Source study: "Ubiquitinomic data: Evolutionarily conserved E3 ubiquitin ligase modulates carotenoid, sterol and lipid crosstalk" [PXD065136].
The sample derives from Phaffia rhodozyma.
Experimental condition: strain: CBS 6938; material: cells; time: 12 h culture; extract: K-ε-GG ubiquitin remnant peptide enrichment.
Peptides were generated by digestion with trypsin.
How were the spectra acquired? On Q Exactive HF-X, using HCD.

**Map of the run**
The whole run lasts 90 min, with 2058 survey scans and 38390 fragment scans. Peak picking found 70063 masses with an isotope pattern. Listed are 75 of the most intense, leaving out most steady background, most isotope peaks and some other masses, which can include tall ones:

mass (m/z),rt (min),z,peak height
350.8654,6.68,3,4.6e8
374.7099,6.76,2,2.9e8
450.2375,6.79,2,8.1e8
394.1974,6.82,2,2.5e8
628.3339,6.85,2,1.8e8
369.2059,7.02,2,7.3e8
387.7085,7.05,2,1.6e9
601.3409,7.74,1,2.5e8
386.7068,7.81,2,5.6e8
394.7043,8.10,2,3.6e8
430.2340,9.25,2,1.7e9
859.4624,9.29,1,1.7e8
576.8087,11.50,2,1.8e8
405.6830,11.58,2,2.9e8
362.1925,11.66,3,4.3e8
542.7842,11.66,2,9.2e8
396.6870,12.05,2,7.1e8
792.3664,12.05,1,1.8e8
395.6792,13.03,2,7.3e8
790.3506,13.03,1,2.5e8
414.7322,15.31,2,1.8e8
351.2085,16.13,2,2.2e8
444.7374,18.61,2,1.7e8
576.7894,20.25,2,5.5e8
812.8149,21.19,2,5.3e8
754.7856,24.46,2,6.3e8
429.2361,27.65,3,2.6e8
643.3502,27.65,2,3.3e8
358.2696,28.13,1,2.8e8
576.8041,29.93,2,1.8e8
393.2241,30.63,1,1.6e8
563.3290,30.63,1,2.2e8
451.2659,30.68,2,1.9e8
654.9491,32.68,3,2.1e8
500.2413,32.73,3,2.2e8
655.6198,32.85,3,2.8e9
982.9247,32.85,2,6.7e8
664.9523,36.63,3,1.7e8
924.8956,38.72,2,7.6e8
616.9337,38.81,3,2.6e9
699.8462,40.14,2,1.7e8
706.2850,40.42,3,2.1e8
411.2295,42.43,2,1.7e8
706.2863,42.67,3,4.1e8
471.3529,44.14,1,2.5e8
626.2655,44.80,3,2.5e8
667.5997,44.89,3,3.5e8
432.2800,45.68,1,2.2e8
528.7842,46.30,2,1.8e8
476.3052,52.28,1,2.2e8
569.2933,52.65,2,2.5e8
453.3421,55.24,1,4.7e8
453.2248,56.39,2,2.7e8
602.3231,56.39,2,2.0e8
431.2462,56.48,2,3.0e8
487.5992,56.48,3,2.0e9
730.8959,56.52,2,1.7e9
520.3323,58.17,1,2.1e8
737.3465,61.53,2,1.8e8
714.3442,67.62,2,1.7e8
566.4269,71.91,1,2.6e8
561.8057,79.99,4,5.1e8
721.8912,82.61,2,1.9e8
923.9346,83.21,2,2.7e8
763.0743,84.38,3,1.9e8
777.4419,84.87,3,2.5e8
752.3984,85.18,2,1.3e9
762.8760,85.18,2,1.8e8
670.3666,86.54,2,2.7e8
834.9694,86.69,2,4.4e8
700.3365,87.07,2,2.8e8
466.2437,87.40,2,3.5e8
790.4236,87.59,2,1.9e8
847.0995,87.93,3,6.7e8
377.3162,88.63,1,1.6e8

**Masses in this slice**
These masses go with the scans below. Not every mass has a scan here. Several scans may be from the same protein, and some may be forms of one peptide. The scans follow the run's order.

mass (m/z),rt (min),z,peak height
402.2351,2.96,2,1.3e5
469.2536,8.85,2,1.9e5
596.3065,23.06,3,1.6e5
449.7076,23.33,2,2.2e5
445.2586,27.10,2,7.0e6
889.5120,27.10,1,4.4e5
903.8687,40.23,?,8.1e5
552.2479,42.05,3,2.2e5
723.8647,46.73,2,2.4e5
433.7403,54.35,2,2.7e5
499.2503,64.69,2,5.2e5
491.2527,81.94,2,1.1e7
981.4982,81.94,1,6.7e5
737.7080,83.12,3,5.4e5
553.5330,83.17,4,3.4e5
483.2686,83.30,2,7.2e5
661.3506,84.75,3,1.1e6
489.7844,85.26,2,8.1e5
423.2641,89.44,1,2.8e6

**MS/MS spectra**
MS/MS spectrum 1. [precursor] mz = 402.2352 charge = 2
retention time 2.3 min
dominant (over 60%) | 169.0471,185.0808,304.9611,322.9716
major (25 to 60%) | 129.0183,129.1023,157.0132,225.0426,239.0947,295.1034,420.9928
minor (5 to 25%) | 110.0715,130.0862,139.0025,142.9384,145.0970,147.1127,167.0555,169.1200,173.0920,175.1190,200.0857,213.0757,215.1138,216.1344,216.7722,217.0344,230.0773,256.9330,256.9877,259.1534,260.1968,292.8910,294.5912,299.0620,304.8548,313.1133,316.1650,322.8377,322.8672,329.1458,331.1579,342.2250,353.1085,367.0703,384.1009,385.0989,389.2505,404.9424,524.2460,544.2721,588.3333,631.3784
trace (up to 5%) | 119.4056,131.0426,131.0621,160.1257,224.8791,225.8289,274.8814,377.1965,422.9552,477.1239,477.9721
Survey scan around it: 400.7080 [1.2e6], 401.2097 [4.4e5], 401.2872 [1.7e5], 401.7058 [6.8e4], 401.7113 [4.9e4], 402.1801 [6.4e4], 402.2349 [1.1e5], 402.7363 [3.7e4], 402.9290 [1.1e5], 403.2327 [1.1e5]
Peaks accounted for:
* 129.1023 = y1-H2O
* 147.1127 = y1
* 588.3333 = y5
* 130.0862 = y1-NH3
* 260.1968 = y2
* 331.1579 = b3
* 216.1344 = b2
* 544.2721 = b5
Peptide: SKDNVIK
Confidence: 0.80

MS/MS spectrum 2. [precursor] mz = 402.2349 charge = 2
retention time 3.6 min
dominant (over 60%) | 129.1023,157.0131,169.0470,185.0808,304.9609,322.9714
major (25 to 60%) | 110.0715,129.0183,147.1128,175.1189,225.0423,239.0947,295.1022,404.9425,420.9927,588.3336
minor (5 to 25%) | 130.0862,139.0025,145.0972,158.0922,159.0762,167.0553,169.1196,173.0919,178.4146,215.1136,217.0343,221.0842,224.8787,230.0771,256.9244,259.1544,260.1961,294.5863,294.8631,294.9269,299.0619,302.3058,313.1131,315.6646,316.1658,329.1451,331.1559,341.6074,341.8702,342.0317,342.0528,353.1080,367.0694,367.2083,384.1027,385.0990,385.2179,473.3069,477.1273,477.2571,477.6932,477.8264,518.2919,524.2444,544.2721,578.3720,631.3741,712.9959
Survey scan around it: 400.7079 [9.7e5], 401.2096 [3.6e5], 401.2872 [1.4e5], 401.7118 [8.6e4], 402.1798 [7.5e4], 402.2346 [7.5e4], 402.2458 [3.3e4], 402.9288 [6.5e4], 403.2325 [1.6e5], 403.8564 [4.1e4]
Peaks accounted for:
* 129.1023 = y1-H2O
* 147.1128 = y1
* 588.3336 = y5
* 130.0862 = y1-NH3
* 260.1961 = y2
* 544.2721 = b5
* 473.3069 = y4
Peptide: SKDNVIK
Confidence: 0.90

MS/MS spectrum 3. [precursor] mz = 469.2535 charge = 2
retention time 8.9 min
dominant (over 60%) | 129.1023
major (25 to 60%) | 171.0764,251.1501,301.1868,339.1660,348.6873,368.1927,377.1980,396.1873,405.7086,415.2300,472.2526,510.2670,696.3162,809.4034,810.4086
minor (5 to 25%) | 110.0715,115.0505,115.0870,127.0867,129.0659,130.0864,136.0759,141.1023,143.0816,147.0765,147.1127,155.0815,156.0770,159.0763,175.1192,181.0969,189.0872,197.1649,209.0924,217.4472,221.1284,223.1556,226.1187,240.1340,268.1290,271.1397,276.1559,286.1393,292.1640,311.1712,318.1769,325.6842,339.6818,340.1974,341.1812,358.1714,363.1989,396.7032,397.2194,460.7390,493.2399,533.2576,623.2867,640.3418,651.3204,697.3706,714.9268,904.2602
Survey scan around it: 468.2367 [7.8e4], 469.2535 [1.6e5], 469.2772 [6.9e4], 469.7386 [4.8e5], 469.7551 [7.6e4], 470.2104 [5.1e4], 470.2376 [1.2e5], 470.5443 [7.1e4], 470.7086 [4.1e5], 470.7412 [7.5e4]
Peaks accounted for:
* 129.1023 = y1-H2O
* 696.3162 = y5
* 810.4086 = y6 M+1
* 809.4034 = y6
* 147.1127 = y1
* 130.0864 = y1-NH3
* 460.7390 = p-NH3(2+)
* 136.0759 = Y immonium
* 533.2576 = y4
* 276.1559 = y2
Peptide: KLYEQEK
Confidence: 0.90

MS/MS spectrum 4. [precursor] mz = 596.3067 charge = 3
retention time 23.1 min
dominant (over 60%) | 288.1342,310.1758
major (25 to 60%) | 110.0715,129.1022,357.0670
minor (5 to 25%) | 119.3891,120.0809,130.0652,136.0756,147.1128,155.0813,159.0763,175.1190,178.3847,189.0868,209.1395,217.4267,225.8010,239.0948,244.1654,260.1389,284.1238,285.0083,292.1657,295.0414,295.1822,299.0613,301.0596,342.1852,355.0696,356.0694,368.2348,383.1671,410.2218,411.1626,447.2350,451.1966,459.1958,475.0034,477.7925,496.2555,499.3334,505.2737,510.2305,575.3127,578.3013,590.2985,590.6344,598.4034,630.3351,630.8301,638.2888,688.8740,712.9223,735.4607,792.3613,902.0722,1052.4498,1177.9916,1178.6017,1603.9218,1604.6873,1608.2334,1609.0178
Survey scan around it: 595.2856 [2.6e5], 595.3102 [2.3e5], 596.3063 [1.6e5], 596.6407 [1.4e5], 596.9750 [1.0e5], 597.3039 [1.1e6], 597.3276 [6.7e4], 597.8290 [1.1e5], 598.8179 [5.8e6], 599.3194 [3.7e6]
Peaks accounted for:
* 110.0715 = H immonium
* 129.1022 = y1-H2O
* 147.1128 = y1
* 575.3127 = y10(2+)
* 630.8301 = y11-NH3(2+)
* 638.2888 = b6
* 598.4034 = y5
* 499.3334 = y4
* 368.2348 = y6(2+)
* 735.4607 = y6
* 630.3351 = y11-H2O(2+)
* 411.1626 = b4
* 590.6344 = p-NH3(3+)
* 383.1671 = a4
* 590.2985 = p-H2O(3+)
* 505.2737 = y13(3+)
* 510.2305 = b5
* 688.8740 = y12(2+)
* 244.1654 = y2
* 159.0763 = b2
* 792.3613 = b8
* 1052.4498 = b10
Peptide: ASDHVQPGMEHVVRPK
Confidence: 0.99

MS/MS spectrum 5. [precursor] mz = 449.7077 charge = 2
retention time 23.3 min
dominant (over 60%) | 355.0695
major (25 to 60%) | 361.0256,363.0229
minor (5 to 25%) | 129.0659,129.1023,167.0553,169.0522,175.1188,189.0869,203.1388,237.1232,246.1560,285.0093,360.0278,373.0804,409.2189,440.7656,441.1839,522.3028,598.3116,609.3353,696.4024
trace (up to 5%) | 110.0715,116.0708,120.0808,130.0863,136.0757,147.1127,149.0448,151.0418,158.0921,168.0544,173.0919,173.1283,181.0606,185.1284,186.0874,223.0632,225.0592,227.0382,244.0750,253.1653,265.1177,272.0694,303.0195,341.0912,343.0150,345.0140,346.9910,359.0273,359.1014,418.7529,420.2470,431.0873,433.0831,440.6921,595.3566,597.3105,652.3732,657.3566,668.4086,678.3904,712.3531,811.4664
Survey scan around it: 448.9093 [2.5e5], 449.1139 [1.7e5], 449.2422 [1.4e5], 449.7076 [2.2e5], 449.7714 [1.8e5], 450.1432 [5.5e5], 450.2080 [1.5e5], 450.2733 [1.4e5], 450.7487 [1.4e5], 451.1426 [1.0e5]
Peaks accounted for:
* 609.3353 = y5
* 409.2189 = y3
* 175.1188 = y1
* 246.1560 = y2
* 522.3028 = y4
* 136.0757 = Y immonium
* 158.0921 = y1-NH3
* 359.1014 = b3-H2O
* 272.0694 = b2-H2O
Peptide: EC(cam)SLYAR
Confidence: 0.90

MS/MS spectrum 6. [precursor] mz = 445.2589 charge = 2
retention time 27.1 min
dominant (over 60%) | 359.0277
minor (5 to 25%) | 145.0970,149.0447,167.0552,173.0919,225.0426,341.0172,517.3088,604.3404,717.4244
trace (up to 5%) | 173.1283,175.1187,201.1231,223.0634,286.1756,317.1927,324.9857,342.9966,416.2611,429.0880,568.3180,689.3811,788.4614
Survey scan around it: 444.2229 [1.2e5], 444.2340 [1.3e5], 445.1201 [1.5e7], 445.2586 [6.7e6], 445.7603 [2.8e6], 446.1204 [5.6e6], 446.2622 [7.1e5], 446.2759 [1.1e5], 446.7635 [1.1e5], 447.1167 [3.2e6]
Peaks accounted for:
* 604.3404 = y6
* 717.4244 = y7
* 173.0919 = b2
* 145.0970 = a2
* 517.3088 = y5
* 416.2611 = y4
* 317.1927 = y3
* 175.1187 = y1
* 286.1756 = b3
* 788.4614 = y8
Peptide: TALSTVAAR
Confidence: 0.99

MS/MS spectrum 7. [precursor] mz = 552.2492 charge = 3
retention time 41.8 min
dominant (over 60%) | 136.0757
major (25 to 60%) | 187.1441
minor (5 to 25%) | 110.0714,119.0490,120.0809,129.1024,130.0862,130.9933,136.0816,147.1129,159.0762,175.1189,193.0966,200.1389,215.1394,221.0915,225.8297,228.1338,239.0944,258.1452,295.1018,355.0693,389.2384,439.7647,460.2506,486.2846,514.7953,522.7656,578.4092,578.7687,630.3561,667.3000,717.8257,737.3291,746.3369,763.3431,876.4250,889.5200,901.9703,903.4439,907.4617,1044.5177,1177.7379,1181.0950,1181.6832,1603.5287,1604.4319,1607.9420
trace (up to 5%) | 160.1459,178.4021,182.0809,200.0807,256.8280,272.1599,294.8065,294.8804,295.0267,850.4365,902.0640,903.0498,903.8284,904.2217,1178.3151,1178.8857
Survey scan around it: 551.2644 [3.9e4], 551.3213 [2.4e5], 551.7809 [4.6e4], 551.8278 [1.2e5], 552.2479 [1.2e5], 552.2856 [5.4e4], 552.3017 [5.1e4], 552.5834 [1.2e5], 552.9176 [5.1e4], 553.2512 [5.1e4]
Peaks accounted for:
* 136.0757 = Y immonium
* 460.2506 = y4
* 907.4617 = y9
* 746.3369 = y14(2+)
* 175.1189 = y1
* 522.7656 = y10(2+)
* 630.3561 = y6
* 737.3291 = y14-H2O(2+)
* 110.0714 = H immonium
* 717.8257 = y13(2+)
* 221.0915 = b2
* 228.1338 = GLG internal
* 667.3000 = y12(2+)
* 159.0762 = GT internal
* 1044.5177 = y10
* 193.0966 = a2
* 578.7687 = y11-NH3(2+)
* 850.4365 = y8
Peptide: YGTC(cam)EHGGYGLGVER
Confidence: 0.99

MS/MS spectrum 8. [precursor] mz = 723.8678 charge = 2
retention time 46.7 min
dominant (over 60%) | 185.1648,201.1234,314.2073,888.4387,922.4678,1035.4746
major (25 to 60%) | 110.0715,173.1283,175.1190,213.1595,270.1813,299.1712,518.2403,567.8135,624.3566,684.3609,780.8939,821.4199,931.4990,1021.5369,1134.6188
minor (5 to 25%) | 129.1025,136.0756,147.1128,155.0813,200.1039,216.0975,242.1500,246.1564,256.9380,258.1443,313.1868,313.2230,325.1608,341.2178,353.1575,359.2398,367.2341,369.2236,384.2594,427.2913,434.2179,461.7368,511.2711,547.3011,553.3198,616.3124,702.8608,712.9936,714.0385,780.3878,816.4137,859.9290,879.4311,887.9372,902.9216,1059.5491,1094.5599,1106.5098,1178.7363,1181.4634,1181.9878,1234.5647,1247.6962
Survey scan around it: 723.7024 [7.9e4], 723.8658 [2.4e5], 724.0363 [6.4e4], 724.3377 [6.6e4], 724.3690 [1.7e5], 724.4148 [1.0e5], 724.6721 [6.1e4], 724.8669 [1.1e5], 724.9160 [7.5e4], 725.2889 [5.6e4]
Peaks accounted for:
* 1035.4746 = y10
* 185.1648 = a2
* 213.1595 = b2
* 518.2403 = y10(2+)
* 270.1813 = b3
* 313.1868 = IGAA internal
* 129.1025 = y1-H2O
* 200.1039 = GAA internal
* 1234.5647 = y13
* 341.2178 = b4
* 1106.5098 = y11
* 242.1500 = IGA internal
* 313.2230 = a4
* 147.1128 = y1
Peptide: VIGAAPGGEEAFSNK
Confidence: 0.90

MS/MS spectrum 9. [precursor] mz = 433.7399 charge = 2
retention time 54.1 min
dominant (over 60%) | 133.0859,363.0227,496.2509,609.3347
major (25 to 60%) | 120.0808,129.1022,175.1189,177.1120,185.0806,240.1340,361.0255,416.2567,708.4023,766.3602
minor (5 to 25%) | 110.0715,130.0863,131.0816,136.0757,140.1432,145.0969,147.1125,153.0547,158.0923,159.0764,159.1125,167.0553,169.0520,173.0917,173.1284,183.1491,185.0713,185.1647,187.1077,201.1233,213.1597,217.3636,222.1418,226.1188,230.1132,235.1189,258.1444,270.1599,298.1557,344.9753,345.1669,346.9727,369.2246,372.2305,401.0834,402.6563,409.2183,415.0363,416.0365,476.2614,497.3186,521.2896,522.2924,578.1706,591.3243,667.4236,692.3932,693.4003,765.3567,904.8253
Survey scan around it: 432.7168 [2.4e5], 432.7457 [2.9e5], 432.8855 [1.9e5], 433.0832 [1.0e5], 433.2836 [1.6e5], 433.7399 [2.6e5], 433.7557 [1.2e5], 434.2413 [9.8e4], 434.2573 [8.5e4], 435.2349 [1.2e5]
Peaks accounted for:
* 609.3347 = y5
* 496.2509 = y4
* 240.1340 = b3-H2O
* 120.0808 = F immonium
* 175.1189 = y1
* 708.4023 = y6
* 159.0764 = b2
* 258.1444 = b3
* 409.2183 = y3
* 131.0816 = a2
* 158.0923 = y1-NH3
* 591.3243 = y5-H2O
Peptide: ASVLSSFR
Confidence: 0.99

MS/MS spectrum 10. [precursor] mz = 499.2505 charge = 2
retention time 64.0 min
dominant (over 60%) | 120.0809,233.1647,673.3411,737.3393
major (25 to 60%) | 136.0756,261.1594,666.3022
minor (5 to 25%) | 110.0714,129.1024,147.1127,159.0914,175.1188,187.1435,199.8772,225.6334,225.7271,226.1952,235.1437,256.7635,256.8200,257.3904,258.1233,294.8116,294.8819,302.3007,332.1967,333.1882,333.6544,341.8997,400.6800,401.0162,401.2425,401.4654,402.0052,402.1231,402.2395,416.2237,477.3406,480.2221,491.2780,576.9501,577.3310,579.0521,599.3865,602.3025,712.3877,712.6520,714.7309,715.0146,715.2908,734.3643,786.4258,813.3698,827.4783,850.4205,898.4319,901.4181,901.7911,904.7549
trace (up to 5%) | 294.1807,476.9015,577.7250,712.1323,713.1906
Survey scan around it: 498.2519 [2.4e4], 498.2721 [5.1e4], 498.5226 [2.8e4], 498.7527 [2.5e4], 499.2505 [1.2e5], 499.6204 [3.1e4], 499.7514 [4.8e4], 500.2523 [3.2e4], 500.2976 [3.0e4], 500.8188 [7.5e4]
Peaks accounted for:
* 120.0809 = F immonium
* 233.1647 = a2
* 673.3411 = y6-CH4SO
* 737.3393 = y6
* 261.1594 = b2
* 666.3022 = y5
* 175.1188 = y1
* 602.3025 = y5-CH4SO
* 480.2221 = y4
* 159.0914 = W immonium
* 416.2237 = y4-CH4SO
* 333.1882 = y3
* 258.1233 = AW internal
* 786.4258 = y7-CH4SO
* 850.4205 = y7
* 333.6544 = y5(2+)
* 332.1967 = b3
Peptide: FLAWM(ox)TGR
Confidence: 0.99

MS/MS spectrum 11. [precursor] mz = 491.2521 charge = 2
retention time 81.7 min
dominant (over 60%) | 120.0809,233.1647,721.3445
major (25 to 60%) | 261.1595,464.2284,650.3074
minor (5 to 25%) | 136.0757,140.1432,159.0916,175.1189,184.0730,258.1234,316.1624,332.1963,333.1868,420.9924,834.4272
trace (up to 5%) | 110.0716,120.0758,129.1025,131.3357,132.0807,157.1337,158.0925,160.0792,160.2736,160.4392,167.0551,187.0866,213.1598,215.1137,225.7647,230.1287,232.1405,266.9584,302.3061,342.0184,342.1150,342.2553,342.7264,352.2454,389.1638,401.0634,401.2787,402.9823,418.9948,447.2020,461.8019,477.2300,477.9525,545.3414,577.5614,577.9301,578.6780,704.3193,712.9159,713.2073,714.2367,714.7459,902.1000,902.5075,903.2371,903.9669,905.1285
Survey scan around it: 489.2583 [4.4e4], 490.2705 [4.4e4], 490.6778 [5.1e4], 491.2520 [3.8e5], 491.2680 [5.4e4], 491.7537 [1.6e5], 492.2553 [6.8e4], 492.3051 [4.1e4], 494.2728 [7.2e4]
Relative to scan 10, this peptide measures about 16.00 Da lighter. Recurring here: that scan's b2, b3, y1 and y3. Shifted by that mass: scan 10's y4 to 464.2284, y5 to 650.3074, y6 to 721.3445, y7 to 834.4272.
Peaks accounted for:
* 721.3445 = y6
* 233.1647 = a2
* 120.0809 = F immonium
* 650.3074 = y5
* 261.1595 = b2
* 464.2284 = y4
* 258.1234 = AW internal
* 834.4272 = y7
* 175.1189 = y1
* 159.0916 = W immonium
* 333.1868 = y3
* 332.1963 = b3
* 316.1624 = y3-NH3
* 230.1287 = AW-CO internal
* 158.0925 = y1-NH3
* 447.2020 = y4-NH3
* 232.1405 = y2
* 704.3193 = y6-NH3
* 215.1137 = y2-NH3
* 389.1638 = AWM internal
Peptide: FLAWMTGR
Confidence: 0.99

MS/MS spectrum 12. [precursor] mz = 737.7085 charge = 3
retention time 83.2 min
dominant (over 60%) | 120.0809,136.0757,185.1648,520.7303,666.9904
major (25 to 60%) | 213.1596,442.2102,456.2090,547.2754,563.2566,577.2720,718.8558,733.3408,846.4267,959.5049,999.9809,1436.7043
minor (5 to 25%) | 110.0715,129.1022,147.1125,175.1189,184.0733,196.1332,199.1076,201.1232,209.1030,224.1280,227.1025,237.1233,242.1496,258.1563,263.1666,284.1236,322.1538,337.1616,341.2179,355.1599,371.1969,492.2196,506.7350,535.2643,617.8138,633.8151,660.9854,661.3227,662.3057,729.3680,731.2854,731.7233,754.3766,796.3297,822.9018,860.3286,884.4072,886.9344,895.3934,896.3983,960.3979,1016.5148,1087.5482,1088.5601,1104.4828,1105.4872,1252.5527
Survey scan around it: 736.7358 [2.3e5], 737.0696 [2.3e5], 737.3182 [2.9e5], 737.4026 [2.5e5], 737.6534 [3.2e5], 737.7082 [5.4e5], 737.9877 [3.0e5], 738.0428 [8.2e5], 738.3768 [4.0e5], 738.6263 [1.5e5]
Peaks accounted for:
* 666.9904 = y18(3+)
* 185.1648 = a2
* 999.9809 = y18(2+)
* 733.3408 = y5
* 1436.7043 = y12
* 563.2566 = PEGAHA internal
* 959.5049 = y7
* 846.4267 = y6
* 547.2754 = y3
* 718.8558 = y12(2+)
* 213.1596 = b2
* 175.1189 = y1
* 886.9344 = y16(2+)
* 110.0715 = H immonium
* 492.2196 = PEGAH internal
* 661.3227 = y11-H2O(2+)
* 662.3057 = y4
* 1088.5601 = y8
* 754.3766 = y13(2+)
* 355.1599 = PEGA internal
* 822.9018 = y14(2+)
* 284.1236 = PEG internal
* 337.1616 = GAHA internal
Peptide: LVPEGAHAPGGHELIADWWR
Confidence: 0.99

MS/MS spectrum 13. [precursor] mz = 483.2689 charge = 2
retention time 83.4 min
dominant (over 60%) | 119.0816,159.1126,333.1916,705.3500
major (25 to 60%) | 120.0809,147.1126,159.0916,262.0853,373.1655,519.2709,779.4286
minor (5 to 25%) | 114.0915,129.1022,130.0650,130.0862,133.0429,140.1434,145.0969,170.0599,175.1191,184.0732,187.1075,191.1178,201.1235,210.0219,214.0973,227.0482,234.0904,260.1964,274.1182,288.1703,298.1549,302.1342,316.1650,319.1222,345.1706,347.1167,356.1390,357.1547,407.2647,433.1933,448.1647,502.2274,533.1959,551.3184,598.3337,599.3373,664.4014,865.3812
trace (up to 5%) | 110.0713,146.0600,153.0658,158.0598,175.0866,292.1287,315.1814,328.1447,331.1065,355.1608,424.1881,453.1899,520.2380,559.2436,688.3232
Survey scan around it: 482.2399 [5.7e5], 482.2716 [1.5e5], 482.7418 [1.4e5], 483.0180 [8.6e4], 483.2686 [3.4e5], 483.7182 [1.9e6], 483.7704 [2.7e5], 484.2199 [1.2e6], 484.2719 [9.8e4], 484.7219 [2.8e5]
Peaks accounted for:
* 159.1126 = a2
* 779.4286 = y7
* 147.1126 = y1
* 120.0809 = F immonium
* 187.1075 = b2
* 130.0862 = y1-NH3
* 551.3184 = y5
* 129.1022 = y1-H2O
* 302.1342 = b3
* 664.4014 = y6
* 260.1964 = y2
* 407.2647 = y3
* 274.1182 = GSF-H2O internal
* 292.1287 = GSF internal
* 688.3232 = b7-H2O
Peptide: SVDIGSFLK
Confidence: 0.99

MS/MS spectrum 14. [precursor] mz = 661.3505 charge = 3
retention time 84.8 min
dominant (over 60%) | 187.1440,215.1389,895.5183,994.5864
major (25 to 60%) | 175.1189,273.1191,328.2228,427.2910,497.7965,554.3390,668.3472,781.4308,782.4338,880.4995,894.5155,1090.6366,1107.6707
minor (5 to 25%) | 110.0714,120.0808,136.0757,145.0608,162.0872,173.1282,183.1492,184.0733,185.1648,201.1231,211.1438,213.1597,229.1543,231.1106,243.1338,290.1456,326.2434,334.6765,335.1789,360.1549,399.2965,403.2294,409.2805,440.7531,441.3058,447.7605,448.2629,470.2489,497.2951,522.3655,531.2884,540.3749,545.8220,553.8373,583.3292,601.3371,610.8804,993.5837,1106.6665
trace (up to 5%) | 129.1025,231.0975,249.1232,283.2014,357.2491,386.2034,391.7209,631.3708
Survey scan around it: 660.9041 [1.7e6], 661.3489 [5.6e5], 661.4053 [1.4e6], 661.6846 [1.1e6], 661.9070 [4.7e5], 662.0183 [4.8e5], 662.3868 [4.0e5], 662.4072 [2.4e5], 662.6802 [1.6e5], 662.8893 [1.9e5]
Peaks accounted for:
* 880.4995 = y8
* 175.1189 = y1
* 1090.6366 = y10
* 273.1191 = b3
* 993.5837 = y9
* 440.7531 = y8(2+)
* 545.8220 = y10(2+)
* 497.2951 = y9(2+)
* 145.0608 = b2
* 120.0808 = F immonium
* 470.2489 = y4
* 583.3292 = y5
* 110.0714 = H immonium
* 601.3371 = y11-H2O(2+)
* 386.2034 = b4
Peptide: SGQIEFTEPLPLSLGTHR
Confidence: 0.99

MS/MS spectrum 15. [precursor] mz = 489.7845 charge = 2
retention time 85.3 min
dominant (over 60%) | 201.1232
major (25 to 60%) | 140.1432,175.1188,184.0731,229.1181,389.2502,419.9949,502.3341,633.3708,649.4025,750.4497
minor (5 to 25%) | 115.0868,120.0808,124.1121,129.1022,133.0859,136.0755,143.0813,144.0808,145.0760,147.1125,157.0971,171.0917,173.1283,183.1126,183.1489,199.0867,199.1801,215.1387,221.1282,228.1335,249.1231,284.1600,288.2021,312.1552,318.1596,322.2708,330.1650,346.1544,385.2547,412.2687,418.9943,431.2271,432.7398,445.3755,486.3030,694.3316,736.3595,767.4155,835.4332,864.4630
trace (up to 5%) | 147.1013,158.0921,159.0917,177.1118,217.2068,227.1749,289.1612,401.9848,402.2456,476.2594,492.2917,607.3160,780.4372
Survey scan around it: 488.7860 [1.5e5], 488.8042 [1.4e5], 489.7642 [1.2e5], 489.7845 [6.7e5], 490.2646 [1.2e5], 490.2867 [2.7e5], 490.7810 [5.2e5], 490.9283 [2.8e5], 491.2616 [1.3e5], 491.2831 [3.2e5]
Peaks accounted for:
* 201.1232 = a2
* 750.4497 = y6
* 649.4025 = y5
* 502.3341 = y4
* 175.1188 = y1
* 229.1181 = b2
* 389.2502 = y3
* 120.0808 = F immonium
* 221.1282 = TF-CO internal
* 312.1552 = b3-H2O
* 249.1231 = TF internal
* 330.1650 = b3
* 215.1387 = LT internal
* 288.2021 = y2
* 158.0921 = y1-NH3
Peptide: DLTFITLR
Confidence: 0.99

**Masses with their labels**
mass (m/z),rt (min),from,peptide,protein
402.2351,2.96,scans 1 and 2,SKDNVIK,asparagine--tRNA ligase (A0A0F7SR02)
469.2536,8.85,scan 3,KLYEQEK,asparagine--tRNA ligase (A0A0F7SR02)
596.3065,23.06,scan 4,ASDHVQPGMEHVVRPK,Large ribosomal subunit protein mL44 (A0A0F7SSA4)
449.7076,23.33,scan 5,EC(cam)SLYAR,asparagine--tRNA ligase (A0A0F7SR02)
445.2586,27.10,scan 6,TALSTVAAR,Large ribosomal subunit protein mL44 (A0A0F7SSA4)
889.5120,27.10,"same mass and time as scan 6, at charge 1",TALSTVAAR,Large ribosomal subunit protein mL44 (A0A0F7SSA4)
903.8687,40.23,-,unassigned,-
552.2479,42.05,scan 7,YGTC(cam)EHGGYGLGVER,asparagine--tRNA ligase (A0A0F7SR02)
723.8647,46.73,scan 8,VIGAAPGGEEAFSNK,asparagine--tRNA ligase (A0A0F7SR02)
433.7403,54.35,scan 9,ASVLSSFR,asparagine--tRNA ligase (A0A0F7SR02)
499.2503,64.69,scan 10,FLAWM(ox)TGR,asparagine--tRNA ligase (A0A0F7SR02)
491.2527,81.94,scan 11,FLAWMTGR,asparagine--tRNA ligase (A0A0F7SR02)
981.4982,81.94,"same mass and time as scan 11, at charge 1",FLAWMTGR,asparagine--tRNA ligase (A0A0F7SR02)
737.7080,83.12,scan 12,LVPEGAHAPGGHELIADWWR,asparagine--tRNA ligase (A0A0F7SR02)
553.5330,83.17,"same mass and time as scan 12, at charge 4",LVPEGAHAPGGHELIADWWR,asparagine--tRNA ligase (A0A0F7SR02)
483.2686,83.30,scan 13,SVDIGSFLK,Large ribosomal subunit protein mL44 (A0A0F7SSA4)
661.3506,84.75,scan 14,SGQIEFTEPLPLSLGTHR,Large ribosomal subunit protein mL44 (A0A0F7SSA4)
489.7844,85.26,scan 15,DLTFITLR,asparagine--tRNA ligase (A0A0F7SR02)
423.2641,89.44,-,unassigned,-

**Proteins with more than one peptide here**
- Scans 2, 3, 5, 7, 8, 9, 10, 11, 12 and 15: 9 peptides of asparagine--tRNA ligase (A0A0F7SR02, Phaffia rhodozyma). These scans cover residues 9-15, 101-107, 182-189, 226-260, 291-298, 555-577 and 582-588 of its 595 residues. Scan 1 may belong here too.
- Scans 4, 6, 13 and 14: 4 peptides of Large ribosomal subunit protein mL44 (A0A0F7SSA4, Phaffia rhodozyma). These scans cover residues 35-52, 101-109, 295-303 and 432-447 of its 505 residues.